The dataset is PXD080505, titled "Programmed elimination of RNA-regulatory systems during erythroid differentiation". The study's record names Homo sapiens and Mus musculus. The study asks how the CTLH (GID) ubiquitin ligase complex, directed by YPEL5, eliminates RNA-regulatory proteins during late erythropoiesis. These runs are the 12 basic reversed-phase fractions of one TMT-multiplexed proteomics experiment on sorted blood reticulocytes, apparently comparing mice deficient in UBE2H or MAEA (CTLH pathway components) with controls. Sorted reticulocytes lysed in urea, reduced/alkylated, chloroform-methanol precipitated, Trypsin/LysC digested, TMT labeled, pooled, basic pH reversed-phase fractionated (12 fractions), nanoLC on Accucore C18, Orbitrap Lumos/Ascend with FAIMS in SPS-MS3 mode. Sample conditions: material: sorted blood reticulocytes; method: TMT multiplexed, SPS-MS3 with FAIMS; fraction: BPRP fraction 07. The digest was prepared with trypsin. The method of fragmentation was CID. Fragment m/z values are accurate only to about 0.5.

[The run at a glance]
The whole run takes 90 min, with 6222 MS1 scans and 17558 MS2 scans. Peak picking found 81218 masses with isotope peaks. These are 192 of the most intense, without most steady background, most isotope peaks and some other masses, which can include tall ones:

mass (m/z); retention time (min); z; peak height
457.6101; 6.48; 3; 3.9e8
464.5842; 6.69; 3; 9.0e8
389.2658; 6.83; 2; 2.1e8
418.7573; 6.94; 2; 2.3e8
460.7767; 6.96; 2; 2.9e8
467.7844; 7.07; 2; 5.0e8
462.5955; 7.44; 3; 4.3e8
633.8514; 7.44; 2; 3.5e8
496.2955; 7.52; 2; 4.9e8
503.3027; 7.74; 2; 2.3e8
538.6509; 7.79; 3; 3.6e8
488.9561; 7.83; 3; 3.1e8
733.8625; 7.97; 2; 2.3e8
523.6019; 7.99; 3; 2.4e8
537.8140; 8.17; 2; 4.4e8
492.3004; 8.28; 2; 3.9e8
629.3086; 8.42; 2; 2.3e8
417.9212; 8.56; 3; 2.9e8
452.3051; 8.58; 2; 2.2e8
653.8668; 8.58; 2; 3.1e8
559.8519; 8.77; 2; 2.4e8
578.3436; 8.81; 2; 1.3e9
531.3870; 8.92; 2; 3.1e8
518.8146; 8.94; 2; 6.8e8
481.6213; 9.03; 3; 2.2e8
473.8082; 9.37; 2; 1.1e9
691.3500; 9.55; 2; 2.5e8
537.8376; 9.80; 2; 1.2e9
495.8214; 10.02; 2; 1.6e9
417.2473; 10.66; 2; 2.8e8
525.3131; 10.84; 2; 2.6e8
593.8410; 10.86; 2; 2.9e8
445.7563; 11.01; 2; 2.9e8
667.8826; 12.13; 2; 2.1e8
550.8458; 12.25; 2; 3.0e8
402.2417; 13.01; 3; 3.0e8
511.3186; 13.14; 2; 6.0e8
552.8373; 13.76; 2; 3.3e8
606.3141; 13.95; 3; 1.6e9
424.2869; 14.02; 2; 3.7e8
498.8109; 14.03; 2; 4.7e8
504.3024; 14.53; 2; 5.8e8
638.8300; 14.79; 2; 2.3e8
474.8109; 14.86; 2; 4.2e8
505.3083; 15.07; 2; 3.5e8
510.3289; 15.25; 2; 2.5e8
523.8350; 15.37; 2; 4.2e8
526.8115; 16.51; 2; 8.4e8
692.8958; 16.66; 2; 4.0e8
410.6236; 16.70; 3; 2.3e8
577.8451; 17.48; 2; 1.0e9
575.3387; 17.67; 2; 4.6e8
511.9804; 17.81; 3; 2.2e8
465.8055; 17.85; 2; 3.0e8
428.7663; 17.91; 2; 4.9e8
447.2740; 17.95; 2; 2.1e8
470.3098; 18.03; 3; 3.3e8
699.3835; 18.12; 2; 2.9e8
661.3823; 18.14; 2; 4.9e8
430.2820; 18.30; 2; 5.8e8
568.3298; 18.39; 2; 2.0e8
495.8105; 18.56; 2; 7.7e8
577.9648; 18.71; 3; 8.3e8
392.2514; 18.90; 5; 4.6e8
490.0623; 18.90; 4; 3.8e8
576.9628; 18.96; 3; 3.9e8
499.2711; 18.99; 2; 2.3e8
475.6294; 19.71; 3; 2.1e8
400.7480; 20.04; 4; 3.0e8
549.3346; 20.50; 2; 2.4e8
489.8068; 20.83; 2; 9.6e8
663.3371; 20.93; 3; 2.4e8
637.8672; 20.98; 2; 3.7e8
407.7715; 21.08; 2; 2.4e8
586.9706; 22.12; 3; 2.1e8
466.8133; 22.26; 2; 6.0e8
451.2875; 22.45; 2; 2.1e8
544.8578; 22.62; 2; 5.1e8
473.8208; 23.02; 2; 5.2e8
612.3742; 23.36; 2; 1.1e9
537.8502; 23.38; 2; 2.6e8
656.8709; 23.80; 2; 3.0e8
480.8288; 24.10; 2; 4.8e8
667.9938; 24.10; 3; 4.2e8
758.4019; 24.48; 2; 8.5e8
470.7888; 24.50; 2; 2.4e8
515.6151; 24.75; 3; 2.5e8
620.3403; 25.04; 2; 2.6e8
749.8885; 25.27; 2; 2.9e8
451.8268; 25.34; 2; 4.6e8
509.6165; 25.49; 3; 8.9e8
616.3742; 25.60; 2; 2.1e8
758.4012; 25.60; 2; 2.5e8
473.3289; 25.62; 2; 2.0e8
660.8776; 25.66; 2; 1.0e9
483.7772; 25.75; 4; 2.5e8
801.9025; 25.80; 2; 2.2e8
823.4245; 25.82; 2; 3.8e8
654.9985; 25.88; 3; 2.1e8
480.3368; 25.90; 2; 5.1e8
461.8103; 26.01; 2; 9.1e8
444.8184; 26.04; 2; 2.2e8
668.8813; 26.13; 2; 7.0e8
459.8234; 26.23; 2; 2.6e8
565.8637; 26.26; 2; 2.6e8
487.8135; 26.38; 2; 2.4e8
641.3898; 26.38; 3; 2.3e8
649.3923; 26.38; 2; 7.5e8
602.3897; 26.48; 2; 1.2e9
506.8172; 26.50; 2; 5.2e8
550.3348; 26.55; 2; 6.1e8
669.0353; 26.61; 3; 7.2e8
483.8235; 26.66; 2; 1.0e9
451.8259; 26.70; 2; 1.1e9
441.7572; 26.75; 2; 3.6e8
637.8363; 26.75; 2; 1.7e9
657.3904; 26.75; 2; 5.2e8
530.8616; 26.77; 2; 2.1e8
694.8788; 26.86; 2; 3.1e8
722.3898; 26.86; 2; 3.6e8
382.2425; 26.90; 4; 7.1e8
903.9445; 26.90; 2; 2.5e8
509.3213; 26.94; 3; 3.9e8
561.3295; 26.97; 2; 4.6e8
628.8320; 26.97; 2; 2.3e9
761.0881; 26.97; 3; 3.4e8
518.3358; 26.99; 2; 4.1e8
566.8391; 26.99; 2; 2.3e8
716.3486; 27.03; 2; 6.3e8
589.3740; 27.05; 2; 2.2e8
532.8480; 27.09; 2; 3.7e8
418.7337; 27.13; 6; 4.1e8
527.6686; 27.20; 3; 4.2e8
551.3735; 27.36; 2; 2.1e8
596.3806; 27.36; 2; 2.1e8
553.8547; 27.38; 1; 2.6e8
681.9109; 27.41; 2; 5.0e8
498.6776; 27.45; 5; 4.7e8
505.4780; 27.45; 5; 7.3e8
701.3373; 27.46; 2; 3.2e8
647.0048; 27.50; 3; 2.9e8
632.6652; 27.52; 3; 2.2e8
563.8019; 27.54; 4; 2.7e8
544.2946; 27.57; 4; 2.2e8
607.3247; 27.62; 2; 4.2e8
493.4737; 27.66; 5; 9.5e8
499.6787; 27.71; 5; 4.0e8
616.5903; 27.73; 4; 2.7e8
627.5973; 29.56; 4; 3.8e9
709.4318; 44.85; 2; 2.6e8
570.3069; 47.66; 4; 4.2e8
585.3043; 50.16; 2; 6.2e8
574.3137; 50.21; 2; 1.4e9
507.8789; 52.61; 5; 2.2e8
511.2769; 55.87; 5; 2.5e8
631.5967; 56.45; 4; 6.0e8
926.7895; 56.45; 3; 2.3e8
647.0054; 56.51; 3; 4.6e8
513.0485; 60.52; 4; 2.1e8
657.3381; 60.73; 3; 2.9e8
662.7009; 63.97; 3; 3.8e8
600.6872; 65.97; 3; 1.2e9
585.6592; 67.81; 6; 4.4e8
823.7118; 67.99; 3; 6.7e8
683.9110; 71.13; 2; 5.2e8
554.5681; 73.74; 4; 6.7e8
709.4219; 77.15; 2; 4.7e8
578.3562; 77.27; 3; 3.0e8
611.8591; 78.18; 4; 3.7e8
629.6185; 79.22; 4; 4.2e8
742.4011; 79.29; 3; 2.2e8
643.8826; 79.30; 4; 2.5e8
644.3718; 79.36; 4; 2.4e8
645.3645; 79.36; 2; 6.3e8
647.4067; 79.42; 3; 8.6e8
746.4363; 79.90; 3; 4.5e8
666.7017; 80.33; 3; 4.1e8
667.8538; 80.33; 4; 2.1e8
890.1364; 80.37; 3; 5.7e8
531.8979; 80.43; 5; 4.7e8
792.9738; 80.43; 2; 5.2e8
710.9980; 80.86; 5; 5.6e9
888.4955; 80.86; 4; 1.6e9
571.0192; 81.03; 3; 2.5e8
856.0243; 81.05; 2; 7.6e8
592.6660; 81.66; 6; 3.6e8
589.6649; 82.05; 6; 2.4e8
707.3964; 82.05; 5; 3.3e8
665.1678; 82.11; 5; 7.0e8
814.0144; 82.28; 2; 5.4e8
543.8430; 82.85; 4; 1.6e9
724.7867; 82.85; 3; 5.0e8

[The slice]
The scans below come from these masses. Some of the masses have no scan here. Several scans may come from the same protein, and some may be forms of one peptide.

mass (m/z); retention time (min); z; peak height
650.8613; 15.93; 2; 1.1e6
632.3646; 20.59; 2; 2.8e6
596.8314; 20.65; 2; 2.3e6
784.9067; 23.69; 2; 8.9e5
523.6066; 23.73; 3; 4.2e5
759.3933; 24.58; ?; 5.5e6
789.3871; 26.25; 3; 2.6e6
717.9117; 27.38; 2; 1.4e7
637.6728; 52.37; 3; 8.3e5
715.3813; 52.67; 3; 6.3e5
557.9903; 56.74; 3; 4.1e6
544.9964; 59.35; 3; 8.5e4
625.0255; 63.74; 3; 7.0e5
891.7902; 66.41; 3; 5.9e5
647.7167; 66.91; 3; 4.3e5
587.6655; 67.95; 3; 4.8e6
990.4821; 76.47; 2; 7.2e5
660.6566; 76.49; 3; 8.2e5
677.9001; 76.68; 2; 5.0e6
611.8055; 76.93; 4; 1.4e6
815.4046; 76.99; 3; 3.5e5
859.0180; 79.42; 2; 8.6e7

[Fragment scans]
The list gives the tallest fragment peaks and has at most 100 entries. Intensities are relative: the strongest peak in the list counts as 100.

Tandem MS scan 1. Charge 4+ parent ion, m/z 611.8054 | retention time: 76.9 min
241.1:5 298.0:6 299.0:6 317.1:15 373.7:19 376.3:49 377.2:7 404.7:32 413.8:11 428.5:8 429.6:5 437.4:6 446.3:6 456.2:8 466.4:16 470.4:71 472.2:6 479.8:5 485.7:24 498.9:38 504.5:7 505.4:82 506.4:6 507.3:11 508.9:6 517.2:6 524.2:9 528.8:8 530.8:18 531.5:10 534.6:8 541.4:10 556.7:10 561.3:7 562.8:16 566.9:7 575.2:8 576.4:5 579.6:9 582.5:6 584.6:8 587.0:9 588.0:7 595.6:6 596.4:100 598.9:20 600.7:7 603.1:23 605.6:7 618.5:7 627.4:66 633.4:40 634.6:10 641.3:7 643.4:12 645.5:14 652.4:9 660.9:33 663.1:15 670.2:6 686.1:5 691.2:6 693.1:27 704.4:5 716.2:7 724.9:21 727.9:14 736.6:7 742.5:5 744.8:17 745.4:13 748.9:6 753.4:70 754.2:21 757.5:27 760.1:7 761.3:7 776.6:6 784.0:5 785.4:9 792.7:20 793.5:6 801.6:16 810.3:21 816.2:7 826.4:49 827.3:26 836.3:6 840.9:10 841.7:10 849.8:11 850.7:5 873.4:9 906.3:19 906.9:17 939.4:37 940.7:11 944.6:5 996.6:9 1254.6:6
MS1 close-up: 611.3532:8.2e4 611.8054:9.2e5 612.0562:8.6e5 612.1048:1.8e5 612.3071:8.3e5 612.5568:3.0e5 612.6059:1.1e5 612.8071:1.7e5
Match: (tmt)-WC(cam)SYLGQEMEANLQEK(tmt) (0.99)
Peak identities: 376.3 is y1, 505.4 is y2, 633.4 is y3, 466.4 is y6^2, 530.8 is y7^2, 596.4 is y8^2, 660.9 is y9^2, 724.9 is y10^2, 753.4 is y11^2, 810.3 is y12^2, 826.4 is b4, 939.4 is b5, 470.4 is b5^2, 996.6 is b6, 498.9 is b6^2, 627.4 is b8^2, 693.1 is b9^2, 757.5 is b10^2, 792.7 is b11^2, 849.8 is b12^2, 906.3 is b13^2, 840.9 is b12-H2O^2, 377.2 is y1 iso1, 506.4 is y2 iso1, 827.3 is b4 iso1

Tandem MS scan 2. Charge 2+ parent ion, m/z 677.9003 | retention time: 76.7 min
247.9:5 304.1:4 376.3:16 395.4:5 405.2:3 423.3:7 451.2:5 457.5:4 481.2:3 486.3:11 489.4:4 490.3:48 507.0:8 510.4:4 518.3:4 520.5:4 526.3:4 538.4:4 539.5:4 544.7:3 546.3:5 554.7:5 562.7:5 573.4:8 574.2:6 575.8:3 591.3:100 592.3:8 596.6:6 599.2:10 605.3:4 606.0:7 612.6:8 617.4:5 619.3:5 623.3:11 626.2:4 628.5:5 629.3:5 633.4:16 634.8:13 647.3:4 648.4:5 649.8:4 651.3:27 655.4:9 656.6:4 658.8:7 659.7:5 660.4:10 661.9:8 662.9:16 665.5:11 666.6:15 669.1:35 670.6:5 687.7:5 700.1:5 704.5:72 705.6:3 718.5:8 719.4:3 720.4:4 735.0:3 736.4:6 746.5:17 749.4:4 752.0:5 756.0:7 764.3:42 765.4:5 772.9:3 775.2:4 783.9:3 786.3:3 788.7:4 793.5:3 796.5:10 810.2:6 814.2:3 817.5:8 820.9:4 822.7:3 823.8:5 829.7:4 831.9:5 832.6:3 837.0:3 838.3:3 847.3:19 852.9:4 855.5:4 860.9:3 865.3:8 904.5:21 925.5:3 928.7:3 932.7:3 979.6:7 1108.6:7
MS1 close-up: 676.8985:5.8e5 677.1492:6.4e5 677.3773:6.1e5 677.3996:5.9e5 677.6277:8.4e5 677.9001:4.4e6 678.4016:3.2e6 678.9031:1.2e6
Match: VFGFSLITNK(tmt) (0.99)
Peak identities: 376.3 is y1, 490.3 is y2, 591.3 is y3, 704.5 is y4, 817.5 is y5, 904.5 is y6, 1108.6 is y8, 304.1 is b3, 451.2 is b4, 651.3 is b6, 764.3 is b7, 979.6 is b9, 633.4 is b6-H2O, 746.5 is b7-H2O, 669.1 is prec-H2O^2, 592.3 is y3 iso1, 705.6 is y4 iso1, 765.4 is b7 iso1

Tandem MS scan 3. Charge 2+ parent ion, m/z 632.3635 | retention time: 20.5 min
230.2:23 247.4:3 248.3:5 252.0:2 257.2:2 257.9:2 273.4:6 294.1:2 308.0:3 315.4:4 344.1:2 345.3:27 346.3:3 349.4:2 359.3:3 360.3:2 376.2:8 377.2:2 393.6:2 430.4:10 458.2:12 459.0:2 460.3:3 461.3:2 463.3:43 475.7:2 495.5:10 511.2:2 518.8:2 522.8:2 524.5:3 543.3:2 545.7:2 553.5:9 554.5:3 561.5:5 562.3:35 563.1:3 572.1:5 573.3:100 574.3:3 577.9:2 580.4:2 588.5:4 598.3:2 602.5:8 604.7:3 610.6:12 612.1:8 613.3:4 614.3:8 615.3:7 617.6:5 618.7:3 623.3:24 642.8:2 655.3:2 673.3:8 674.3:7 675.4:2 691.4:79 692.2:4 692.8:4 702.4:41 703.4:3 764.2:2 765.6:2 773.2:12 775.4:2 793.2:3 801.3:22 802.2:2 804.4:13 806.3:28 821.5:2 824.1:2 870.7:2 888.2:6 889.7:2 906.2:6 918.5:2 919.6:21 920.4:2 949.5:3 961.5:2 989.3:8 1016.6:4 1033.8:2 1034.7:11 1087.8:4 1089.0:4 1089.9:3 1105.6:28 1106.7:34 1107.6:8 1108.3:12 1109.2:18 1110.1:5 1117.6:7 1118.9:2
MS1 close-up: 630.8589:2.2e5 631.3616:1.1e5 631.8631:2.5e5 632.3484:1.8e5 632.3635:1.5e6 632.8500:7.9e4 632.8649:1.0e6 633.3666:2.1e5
Match: (tmt)-DLDEVSK(tmt) (0.50); or (tmt)-DIDEVSK(tmt) (0.50)
Leucine and isoleucine cannot be told apart here.
Peak identities, assuming the first: 376.2 is y1, 463.3 is y2, 562.3 is y3, 691.4 is y4, 806.3 is y5, 919.6 is y6, 345.3 is b1, 458.2 is b2, 573.3 is b3, 702.4 is b4, 801.3 is b5, 359.3 is y1-NH3, 673.3 is y4-H2O, 430.4 is a2, 623.3 is prec-H2O^2, 377.2 is y1 iso1, 459.0 is b2 iso1, 574.3 is b3 iso1, 692.2 is y4 iso1, 703.4 is b4 iso1, 802.2 is b5 iso1, 920.4 is y6 iso1

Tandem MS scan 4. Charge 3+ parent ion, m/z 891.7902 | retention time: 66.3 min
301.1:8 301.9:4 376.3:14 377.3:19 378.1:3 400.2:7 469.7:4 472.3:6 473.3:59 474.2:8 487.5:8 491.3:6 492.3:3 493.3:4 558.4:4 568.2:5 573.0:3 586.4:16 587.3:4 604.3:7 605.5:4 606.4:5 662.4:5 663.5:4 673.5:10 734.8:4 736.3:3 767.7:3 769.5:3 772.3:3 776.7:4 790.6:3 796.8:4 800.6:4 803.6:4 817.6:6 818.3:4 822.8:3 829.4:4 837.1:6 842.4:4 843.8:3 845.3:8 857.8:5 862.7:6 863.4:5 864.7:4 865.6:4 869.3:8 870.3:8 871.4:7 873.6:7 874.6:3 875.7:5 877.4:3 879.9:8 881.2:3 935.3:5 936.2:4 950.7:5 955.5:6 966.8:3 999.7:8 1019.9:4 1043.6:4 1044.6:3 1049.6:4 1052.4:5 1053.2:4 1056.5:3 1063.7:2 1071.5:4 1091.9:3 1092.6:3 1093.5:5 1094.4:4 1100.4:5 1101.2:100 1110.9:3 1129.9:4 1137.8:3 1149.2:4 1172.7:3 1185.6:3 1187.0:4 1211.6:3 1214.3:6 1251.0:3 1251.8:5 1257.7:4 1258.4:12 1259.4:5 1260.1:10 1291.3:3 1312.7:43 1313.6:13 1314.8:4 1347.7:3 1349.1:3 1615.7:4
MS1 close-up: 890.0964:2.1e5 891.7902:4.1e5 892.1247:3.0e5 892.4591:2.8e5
Match: none found

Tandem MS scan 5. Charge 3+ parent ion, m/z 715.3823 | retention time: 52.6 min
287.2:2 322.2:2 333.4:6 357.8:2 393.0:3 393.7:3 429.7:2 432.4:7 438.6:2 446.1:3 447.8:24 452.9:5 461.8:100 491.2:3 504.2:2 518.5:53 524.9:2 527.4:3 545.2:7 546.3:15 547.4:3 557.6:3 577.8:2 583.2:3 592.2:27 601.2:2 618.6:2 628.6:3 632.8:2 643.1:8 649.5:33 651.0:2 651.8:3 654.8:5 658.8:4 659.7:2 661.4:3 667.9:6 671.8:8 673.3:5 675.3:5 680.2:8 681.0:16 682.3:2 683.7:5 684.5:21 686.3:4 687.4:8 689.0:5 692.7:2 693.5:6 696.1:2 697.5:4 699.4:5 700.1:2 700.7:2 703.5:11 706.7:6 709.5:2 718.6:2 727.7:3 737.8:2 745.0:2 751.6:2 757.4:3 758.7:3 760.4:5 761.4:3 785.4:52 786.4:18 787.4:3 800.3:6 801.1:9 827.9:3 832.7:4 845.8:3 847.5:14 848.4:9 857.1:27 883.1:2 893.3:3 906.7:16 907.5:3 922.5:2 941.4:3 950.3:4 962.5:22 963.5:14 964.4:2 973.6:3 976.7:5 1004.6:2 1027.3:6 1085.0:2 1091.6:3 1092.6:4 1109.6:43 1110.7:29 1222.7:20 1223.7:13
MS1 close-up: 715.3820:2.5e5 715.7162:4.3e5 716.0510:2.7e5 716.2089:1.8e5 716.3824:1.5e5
Match: (tmt)-SASAPAAHLFDSSQLVSAR (0.99)
Peak identities: 432.4 is y4, 760.4 is y7, 847.5 is y8, 962.5 is y9, 1109.6 is y10, 1222.7 is y11, 680.2 is y12^2, 751.6 is y14^2, 546.3 is b4, 785.4 is b7, 922.5 is b8, 461.8 is b8^2, 518.5 is b9^2, 592.2 is b10^2, 649.5 is b11^2, 857.1 is b15^2, 906.7 is b16^2, 547.4 is b4 iso1, 761.4 is y7 iso1, 786.4 is b7 iso1, 848.4 is y8 iso1, 963.5 is y9 iso1, 1110.7 is y10 iso1, 1223.7 is y11 iso1

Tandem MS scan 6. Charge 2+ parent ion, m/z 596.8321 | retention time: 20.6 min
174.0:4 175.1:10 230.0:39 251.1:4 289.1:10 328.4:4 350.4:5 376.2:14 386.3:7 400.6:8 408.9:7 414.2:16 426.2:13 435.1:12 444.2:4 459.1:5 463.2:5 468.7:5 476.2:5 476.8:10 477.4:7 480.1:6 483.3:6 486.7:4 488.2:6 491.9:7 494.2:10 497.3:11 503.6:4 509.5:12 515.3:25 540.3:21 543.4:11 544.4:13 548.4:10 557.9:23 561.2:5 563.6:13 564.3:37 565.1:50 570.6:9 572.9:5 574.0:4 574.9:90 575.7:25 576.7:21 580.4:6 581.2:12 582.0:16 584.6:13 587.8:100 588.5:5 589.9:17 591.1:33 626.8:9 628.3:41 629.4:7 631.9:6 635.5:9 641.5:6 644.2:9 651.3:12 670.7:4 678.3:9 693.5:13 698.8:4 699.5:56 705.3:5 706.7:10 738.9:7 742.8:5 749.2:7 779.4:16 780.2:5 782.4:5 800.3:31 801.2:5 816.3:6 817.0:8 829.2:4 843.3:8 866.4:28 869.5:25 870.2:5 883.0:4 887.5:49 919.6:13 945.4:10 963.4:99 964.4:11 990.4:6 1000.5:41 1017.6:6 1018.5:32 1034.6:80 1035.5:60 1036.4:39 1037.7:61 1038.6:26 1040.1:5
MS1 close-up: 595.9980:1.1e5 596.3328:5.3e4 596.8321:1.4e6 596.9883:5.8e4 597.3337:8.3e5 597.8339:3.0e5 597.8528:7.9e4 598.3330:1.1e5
Match: (tmt)-PSTIATSMR (0.99)
Peak identities: 175.1 is y1, 494.2 is y4, 565.1 is y5, 678.3 is y6, 779.4 is y7, 866.4 is y8, 414.2 is b2, 515.3 is b3, 628.3 is b4, 699.5 is b5, 800.3 is b6, 887.5 is b7, 1018.5 is b8, 289.1 is y2-NH3, 376.2 is y3-NH3, 476.2 is y4-H2O, 497.3 is b3-H2O, 782.4 is b6-H2O, 869.5 is b7-H2O, 1000.5 is b8-H2O, 386.3 is a2, 587.8 is prec-H2O^2, 629.4 is b4 iso1, 801.2 is b6 iso1

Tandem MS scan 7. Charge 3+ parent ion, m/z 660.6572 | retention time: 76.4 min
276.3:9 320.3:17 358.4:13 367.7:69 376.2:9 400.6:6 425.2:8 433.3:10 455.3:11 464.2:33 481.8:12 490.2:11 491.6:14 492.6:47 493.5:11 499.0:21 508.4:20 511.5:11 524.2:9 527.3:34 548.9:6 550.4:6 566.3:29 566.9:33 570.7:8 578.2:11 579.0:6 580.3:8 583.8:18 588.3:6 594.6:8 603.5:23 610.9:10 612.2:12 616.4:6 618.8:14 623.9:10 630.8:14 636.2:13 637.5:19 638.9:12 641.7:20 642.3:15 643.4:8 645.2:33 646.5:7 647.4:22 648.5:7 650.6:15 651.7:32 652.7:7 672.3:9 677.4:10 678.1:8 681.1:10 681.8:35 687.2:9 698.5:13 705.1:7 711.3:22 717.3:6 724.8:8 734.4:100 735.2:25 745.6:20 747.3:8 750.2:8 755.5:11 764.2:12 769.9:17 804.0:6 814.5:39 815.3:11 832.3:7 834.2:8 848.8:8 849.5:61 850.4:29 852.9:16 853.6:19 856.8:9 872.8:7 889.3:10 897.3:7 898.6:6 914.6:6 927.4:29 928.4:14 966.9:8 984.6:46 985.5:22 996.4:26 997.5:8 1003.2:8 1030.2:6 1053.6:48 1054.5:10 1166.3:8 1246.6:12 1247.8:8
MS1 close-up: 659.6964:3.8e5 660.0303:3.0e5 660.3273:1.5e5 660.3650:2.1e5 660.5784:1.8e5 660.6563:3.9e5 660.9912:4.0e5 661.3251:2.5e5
Match: (tmt)-QPEDDLGFDPFDVTR (0.99)
Peak identities: 276.3 is y2, 490.2 is y4, 637.5 is y5, 734.4 is y6, 367.7 is y6^2, 849.5 is y7, 425.2 is y7^2, 996.4 is y8, 499.0 is y8^2, 1053.6 is y9, 527.3 is y9^2, 583.8 is y10^2, 641.7 is y11^2, 455.3 is b2, 814.5 is b5, 927.4 is b6, 984.6 is b7, 492.6 is b7^2, 1246.6 is b9, 623.9 is b9^2, 852.9 is b13^2, 566.3 is b8^2 or b3-H2O, 735.2 is y6 iso1, 850.4 is y7 iso1, 928.4 is b6 iso1, 985.5 is b7 iso1, 997.5 is y8 iso1, 1054.5 is y9 iso1, 1247.8 is b9 iso1

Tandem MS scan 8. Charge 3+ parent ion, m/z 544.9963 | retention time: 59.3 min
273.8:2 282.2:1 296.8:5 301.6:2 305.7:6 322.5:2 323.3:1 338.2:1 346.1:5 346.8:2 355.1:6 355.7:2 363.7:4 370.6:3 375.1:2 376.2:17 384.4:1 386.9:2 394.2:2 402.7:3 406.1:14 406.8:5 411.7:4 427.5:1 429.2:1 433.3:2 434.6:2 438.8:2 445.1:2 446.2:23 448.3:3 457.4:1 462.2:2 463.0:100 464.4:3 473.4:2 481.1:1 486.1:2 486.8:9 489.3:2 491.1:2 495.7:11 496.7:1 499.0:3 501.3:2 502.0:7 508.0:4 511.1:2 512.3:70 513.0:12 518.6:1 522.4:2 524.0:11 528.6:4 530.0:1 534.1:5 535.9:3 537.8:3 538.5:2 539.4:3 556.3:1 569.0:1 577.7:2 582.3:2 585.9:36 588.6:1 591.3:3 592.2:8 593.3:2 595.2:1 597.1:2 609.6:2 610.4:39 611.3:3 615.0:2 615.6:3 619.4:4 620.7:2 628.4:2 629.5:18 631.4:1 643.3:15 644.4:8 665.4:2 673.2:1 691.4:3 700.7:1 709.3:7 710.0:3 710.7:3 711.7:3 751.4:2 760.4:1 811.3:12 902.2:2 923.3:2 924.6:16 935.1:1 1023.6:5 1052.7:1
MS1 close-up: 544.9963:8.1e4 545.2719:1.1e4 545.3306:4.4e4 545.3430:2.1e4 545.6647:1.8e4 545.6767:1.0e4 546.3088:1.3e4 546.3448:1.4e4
Match: (tmt)-AASALPALVM(ox)SK(tmt) (0.99)
Peak identities: 376.2 is y1, 610.4 is y3, 709.3 is y4, 495.7 is y7^2, 643.3 is b5, 811.3 is b7, 406.1 is b7^2, 924.6 is b8, 463.0 is b8^2, 1023.6 is b9, 512.3 is b9^2, 585.9 is b10^2, 629.5 is b11^2, 446.2 is y2-NH3, 592.2 is y3-H2O, 691.4 is y4-H2O, 486.8 is y7-H2O^2, 593.3 is y3-H2O iso1, 611.3 is y3 iso1, 644.4 is b5 iso1

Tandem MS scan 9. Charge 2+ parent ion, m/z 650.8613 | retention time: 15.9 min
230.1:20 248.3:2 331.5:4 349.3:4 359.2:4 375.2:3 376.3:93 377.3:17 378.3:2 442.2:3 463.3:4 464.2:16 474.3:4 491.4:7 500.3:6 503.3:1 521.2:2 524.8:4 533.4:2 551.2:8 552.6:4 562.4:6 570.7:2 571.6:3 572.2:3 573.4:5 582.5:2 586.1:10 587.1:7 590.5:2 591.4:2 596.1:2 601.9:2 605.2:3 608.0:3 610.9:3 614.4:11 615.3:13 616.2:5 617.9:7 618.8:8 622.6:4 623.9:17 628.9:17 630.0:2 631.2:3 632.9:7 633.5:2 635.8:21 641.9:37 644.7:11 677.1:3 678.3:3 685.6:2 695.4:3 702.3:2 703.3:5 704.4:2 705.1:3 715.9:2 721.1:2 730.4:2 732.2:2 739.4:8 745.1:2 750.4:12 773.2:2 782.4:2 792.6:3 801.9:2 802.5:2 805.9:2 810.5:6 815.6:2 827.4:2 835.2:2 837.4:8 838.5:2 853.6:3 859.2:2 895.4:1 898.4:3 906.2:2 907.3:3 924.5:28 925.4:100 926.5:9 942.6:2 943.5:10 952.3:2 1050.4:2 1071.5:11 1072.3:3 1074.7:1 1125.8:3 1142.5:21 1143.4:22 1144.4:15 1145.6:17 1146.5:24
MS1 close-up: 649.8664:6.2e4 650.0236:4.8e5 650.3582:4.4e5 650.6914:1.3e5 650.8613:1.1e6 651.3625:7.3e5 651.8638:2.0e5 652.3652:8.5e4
Match: (tmt)-FSSTSADK(tmt) (0.98)
Peak identities: 376.3 is y1, 491.4 is y2, 562.4 is y3, 750.4 is y5, 837.4 is y6, 924.5 is y7, 464.2 is b2, 739.4 is b5, 810.5 is b6, 925.4 is b7, 359.2 is y1-NH3, 474.3 is y2-NH3, 349.3 is a1, 641.9 is prec-H2O^2, 838.5 is y6 iso1, 926.5 is b7 iso1

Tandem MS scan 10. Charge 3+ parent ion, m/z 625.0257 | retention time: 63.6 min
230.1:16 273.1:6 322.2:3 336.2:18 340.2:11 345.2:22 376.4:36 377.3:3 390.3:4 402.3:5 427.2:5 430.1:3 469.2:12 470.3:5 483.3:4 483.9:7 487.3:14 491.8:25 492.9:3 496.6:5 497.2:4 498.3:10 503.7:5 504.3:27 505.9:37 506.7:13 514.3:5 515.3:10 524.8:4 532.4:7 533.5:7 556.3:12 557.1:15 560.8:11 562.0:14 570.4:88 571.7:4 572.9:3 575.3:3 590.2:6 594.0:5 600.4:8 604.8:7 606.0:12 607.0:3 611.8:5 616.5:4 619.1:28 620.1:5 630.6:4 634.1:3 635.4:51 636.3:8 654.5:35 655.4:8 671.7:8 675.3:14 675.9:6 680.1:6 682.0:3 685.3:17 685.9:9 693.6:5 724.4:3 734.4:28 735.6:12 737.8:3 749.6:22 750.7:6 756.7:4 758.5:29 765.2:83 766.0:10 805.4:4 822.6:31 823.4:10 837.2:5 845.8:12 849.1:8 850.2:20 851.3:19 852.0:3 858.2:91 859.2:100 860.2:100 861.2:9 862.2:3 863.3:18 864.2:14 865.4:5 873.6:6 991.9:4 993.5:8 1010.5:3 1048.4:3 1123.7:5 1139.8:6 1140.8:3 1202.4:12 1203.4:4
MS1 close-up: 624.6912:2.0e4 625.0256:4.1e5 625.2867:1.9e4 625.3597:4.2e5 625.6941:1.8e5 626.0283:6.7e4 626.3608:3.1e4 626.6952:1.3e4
Match: (tmt)-DGLRPLEEVMQK(tmt) (0.99)
Peak identities: 376.4 is y1, 504.3 is y2, 635.4 is y3, 734.4 is y4, 863.3 is y5, 765.2 is y11^2, 345.2 is b1, 402.3 is b2, 515.3 is b3, 336.2 is b4^2, 1010.5 is b7, 505.9 is b7^2, 570.4 is b8^2, 685.3 is b10^2, 749.6 is b11^2, 487.3 is a3 or y2-NH3, 619.1 is prec-H2O^3, 377.3 is y1 iso1, 636.3 is y3 iso1, 735.6 is y4 iso1

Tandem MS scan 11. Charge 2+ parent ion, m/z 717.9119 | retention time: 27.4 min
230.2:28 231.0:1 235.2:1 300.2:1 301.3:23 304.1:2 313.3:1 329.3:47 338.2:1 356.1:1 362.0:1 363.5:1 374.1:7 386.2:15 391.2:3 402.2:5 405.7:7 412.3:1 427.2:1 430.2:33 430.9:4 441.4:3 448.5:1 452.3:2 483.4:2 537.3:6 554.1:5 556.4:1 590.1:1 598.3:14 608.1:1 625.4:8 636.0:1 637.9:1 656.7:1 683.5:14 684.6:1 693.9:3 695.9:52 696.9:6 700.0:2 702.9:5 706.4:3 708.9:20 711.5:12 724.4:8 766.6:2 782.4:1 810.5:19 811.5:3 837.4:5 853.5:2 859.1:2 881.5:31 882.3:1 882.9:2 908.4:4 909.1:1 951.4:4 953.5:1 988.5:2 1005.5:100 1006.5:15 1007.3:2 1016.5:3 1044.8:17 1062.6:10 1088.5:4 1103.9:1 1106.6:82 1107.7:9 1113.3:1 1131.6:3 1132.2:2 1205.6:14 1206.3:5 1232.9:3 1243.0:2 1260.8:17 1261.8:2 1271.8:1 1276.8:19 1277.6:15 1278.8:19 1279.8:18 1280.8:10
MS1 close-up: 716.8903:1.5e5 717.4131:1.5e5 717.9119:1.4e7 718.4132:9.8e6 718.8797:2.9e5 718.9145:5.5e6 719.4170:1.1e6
Match: (tmt)-VTPAIVAYSER (0.99)
Peak identities: 391.2 is y3, 625.4 is y5, 724.4 is y6, 837.4 is y7, 908.4 is y8, 1005.5 is y9, 1106.6 is y10, 329.3 is b1, 430.2 is b2, 598.3 is b4, 711.5 is b5, 810.5 is b6, 881.5 is b7, 1131.6 is b9, 1260.8 is b10, 374.1 is y3-NH3, 537.3 is y4-NH3, 706.4 is y6-H2O, 988.5 is y9-NH3, 1088.5 is y10-H2O, 301.3 is a1, 402.2 is a2, 683.5 is a5, 1016.5 is a8, 708.9 is prec-H2O^2, 811.5 is b6 iso1, 882.3 is b7 iso1, 1006.5 is y9 iso1, 1107.7 is y10 iso1, 1261.8 is b10 iso1

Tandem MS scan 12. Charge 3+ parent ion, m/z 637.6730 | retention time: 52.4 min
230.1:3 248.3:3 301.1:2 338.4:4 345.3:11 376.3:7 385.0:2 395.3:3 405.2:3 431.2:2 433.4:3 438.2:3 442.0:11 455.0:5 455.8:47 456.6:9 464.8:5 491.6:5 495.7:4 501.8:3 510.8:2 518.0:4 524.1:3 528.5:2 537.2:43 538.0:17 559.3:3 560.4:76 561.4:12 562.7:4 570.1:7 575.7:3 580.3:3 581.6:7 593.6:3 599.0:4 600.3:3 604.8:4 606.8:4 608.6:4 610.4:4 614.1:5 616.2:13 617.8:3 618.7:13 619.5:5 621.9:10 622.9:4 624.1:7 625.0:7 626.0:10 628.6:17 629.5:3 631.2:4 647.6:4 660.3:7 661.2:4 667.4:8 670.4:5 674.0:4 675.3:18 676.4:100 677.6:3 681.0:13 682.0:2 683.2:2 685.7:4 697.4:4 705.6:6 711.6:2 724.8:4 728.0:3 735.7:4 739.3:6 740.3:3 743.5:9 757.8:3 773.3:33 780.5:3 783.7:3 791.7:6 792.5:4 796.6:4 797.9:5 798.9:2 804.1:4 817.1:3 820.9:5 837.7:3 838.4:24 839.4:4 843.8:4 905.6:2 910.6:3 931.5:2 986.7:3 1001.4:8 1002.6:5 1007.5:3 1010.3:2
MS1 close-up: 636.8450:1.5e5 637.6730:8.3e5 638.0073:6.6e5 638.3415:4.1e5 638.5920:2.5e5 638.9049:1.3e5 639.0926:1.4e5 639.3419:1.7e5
Match: (tmt)-DPAFLHYYDPSK(tmt) (0.99)
Peak identities: 376.3 is y1, 560.4 is y3, 675.3 is y4, 838.4 is y5, 345.3 is b1, 660.3 is b4, 773.3 is b5, 910.6 is b6, 455.8 is b6^2, 537.2 is b7^2, 618.7 is b8^2, 676.4 is b9^2, 561.4 is y3 iso1, 839.4 is y5 iso1

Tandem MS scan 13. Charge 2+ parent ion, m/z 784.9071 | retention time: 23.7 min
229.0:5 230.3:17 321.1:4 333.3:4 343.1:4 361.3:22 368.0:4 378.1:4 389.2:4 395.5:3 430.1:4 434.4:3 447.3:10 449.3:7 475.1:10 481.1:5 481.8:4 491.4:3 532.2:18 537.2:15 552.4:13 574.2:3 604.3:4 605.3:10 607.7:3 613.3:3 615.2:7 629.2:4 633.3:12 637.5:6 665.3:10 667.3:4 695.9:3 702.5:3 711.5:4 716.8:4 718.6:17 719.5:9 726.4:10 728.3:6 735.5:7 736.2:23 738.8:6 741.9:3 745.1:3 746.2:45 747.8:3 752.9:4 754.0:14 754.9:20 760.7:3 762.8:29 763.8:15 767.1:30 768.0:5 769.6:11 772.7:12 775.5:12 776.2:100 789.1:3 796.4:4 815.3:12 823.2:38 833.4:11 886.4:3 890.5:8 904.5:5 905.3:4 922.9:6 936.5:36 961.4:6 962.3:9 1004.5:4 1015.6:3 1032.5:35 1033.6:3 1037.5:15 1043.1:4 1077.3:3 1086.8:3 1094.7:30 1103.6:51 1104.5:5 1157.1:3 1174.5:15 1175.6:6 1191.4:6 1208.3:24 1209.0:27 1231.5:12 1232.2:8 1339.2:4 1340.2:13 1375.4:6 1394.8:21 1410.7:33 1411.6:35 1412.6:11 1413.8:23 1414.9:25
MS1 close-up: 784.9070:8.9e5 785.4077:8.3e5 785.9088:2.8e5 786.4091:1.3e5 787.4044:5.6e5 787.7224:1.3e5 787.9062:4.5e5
Match: (tmt)-MNGTLSAGAAAGYR (0.99)
Peak identities: 537.2 is y5, 665.3 is y7, 736.2 is y8, 823.2 is y9, 936.5 is y10, 1037.5 is y11, 1094.7 is y12, 1208.3 is y13, 361.3 is b1, 475.1 is b2, 532.2 is b3, 633.3 is b4, 746.2 is b5, 833.4 is b6, 904.5 is b7, 961.4 is b8, 1032.5 is b9, 1103.6 is b10, 1174.5 is b11, 1231.5 is b12, 1394.8 is b13, 321.1 is y2-NH3, 378.1 is y3-NH3, 615.2 is b4-H2O, 728.3 is b5-H2O, 815.3 is b6-H2O, 886.4 is b7-H2O, 1015.6 is b9-NH3, 447.3 is a2, 605.3 is a4, 1004.5 is a9, 776.2 is prec-H2O^2, 1033.6 is b9 iso1, 1104.5 is b10 iso1, 1175.6 is b11 iso1

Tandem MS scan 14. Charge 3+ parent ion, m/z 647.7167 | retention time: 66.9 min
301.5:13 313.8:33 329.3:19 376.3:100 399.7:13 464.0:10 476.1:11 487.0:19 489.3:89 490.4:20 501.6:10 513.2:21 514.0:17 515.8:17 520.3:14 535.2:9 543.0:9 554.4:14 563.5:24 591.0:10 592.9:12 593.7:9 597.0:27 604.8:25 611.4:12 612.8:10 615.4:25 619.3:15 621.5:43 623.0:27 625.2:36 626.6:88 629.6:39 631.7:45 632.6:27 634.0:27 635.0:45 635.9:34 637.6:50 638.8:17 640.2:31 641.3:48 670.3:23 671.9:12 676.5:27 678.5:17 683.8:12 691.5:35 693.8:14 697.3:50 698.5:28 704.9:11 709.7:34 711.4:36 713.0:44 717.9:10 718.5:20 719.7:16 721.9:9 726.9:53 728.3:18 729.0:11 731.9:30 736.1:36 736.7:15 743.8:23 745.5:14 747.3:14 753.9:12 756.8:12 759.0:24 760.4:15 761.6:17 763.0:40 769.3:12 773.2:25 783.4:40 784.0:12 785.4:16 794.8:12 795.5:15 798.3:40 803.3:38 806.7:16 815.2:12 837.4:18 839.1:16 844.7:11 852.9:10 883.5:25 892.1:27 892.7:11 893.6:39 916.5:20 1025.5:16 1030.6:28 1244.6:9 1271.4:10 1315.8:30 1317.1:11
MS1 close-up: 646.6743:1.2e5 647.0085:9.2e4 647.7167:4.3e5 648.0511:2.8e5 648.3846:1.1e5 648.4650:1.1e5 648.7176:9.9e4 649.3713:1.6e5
Match: (tmt)-VIC(cam)GSGLGGLTAHLK(tmt) (0.99)
Peak identities: 376.3 is y1, 489.3 is y2, 626.6 is y3, 313.8 is y3^2, 697.3 is y4, 798.3 is y5, 1025.5 is y8, 513.2 is y8^2, 670.3 is y12^2, 803.3 is b6, 916.5 is b7, 1030.6 is b9, 515.8 is b9^2, 1244.6 is b11, 623.0 is b11^2, 1315.8 is b12, 726.9 is b13^2, 783.4 is b14^2, 728.3 is b5-H2O, 490.4 is y2 iso1

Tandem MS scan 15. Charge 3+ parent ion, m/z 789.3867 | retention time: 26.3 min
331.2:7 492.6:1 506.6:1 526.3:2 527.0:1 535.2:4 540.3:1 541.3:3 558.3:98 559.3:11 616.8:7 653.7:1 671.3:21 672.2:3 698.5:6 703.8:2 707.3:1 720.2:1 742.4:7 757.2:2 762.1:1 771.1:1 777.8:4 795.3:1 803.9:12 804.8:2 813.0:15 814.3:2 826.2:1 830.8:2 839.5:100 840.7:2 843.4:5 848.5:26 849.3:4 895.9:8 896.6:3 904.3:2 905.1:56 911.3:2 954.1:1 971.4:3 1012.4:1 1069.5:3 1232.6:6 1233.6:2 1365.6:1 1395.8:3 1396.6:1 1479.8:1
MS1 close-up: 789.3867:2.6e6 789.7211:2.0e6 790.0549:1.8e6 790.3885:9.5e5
Match: (tmt)-TPPQEETGYYQTALPGNDR (0.99)
Peak identities: 558.3 is y5, 671.3 is y6, 742.4 is y7, 843.4 is y8, 971.4 is y9, 331.2 is b1, 1069.5 is b8, 1232.6 is b9, 616.8 is b9^2, 1395.8 is b10, 698.5 is b10^2, 813.0 is b12^2, 905.1 is b14^2, 541.3 is y5-NH3, 803.9 is b12-H2O^2, 839.5 is b13-H2O^2, 895.9 is b14-H2O^2, 848.5 is b13^2 or y15-H2O^2, 559.3 is y5 iso1, 672.2 is y6 iso1, 1233.6 is b9 iso1, 1396.6 is b10 iso1

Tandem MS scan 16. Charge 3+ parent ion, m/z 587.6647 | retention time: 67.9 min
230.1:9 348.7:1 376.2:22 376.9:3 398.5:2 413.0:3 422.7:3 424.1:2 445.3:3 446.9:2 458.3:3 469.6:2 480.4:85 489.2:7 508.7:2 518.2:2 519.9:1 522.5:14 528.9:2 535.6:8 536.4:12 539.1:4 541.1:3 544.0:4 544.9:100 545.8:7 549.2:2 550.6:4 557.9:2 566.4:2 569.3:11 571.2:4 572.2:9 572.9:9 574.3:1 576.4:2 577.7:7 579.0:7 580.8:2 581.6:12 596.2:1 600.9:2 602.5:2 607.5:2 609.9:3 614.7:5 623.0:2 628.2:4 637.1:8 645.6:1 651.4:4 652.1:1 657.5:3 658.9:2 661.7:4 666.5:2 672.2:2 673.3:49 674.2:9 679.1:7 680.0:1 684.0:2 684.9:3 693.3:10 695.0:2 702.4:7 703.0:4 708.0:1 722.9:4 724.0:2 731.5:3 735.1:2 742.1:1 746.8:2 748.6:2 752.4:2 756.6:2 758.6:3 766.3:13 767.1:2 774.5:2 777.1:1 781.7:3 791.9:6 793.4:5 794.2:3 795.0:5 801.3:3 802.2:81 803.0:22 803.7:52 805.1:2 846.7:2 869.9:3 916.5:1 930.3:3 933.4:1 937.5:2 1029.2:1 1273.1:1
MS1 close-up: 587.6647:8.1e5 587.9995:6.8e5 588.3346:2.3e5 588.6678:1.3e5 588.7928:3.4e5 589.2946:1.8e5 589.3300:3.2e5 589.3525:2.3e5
Match: (tmt)-SQIDELYATIK(tmt), carrying a sodium ion in place of a proton (+21.982 Da) at an undetermined site (0.90)
Peak identities: 376.2 is y1, 489.2 is y2, 544.9 is y7^2, 602.5 is y8^2, 658.9 is y9^2, 722.9 is y10^2, 445.3 is b2, 673.3 is b4, 693.3 is b10^2, 572.2 is y3-H2O, 581.6 is prec-H2O^3, 674.2 is b4 iso1

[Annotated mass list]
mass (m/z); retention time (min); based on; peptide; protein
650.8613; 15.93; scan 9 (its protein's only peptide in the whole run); (tmt)-FSSTSADK(tmt); Apaf1 (rests on one peptide)
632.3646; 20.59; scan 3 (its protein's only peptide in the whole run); (tmt)-DLDEVSK(tmt) (I or L uncertain); Wdr62 (or a close relative) (rests on one peptide)
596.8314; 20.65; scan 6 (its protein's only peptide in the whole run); (tmt)-PSTIATSMR; Eif6 (rests on one peptide)
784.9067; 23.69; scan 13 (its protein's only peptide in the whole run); (tmt)-MNGTLSAGAAAGYR; Slc38a5 (rests on one peptide)
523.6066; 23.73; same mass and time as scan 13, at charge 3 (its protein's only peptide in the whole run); (tmt)-MNGTLSAGAAAGYR; Slc38a5 (rests on one peptide)
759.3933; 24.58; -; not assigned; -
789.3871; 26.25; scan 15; (tmt)-TPPQEETGYYQTALPGNDR; Usp25
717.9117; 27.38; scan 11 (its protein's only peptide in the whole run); (tmt)-VTPAIVAYSER; Hspa14 (rests on one peptide)
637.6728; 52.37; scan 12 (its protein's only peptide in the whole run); (tmt)-DPAFLHYYDPSK(tmt); Plek2 (rests on one peptide)
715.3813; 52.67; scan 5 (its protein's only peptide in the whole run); (tmt)-SASAPAAHLFDSSQLVSAR; Jmy (rests on one peptide)
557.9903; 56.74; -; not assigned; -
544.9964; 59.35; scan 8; (tmt)-AASALPALVM(ox)SK(tmt); Rpl4
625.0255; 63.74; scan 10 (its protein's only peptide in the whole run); (tmt)-DGLRPLEEVMQK(tmt); Dus2 (rests on one peptide)
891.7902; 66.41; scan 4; not assigned; -
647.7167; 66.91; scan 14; (tmt)-VIC(cam)GSGLGGLTAHLK(tmt); Pnp
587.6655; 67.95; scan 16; (tmt)-SQIDELYATIK(tmt), carrying a sodium ion in place of a proton (+21.982 Da) at an undetermined site; Acsl1
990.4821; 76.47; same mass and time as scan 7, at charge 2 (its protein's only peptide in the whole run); (tmt)-QPEDDLGFDPFDVTR; Cnot4 (rests on one peptide)
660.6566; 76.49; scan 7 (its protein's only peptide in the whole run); (tmt)-QPEDDLGFDPFDVTR; Cnot4 (rests on one peptide)
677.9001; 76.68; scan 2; VFGFSLITNK(tmt); Pnp
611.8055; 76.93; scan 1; (tmt)-WC(cam)SYLGQEMEANLQEK(tmt); Usp25
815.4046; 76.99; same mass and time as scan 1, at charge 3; (tmt)-WC(cam)SYLGQEMEANLQEK(tmt); Usp25
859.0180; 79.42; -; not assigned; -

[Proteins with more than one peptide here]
- Scans 1 and 15: 2 peptides of Ubiquitin carboxyl-terminal hydrolase 25 (Usp25, P57080). These scans cover residues 61-79 and 989-1004 of its 1055 residues.
- Scans 2 and 14: 2 peptides of Purine nucleoside phosphorylase (Pnp, P23492). These scans cover residues 29-43 and 235-244 of its 289 residues.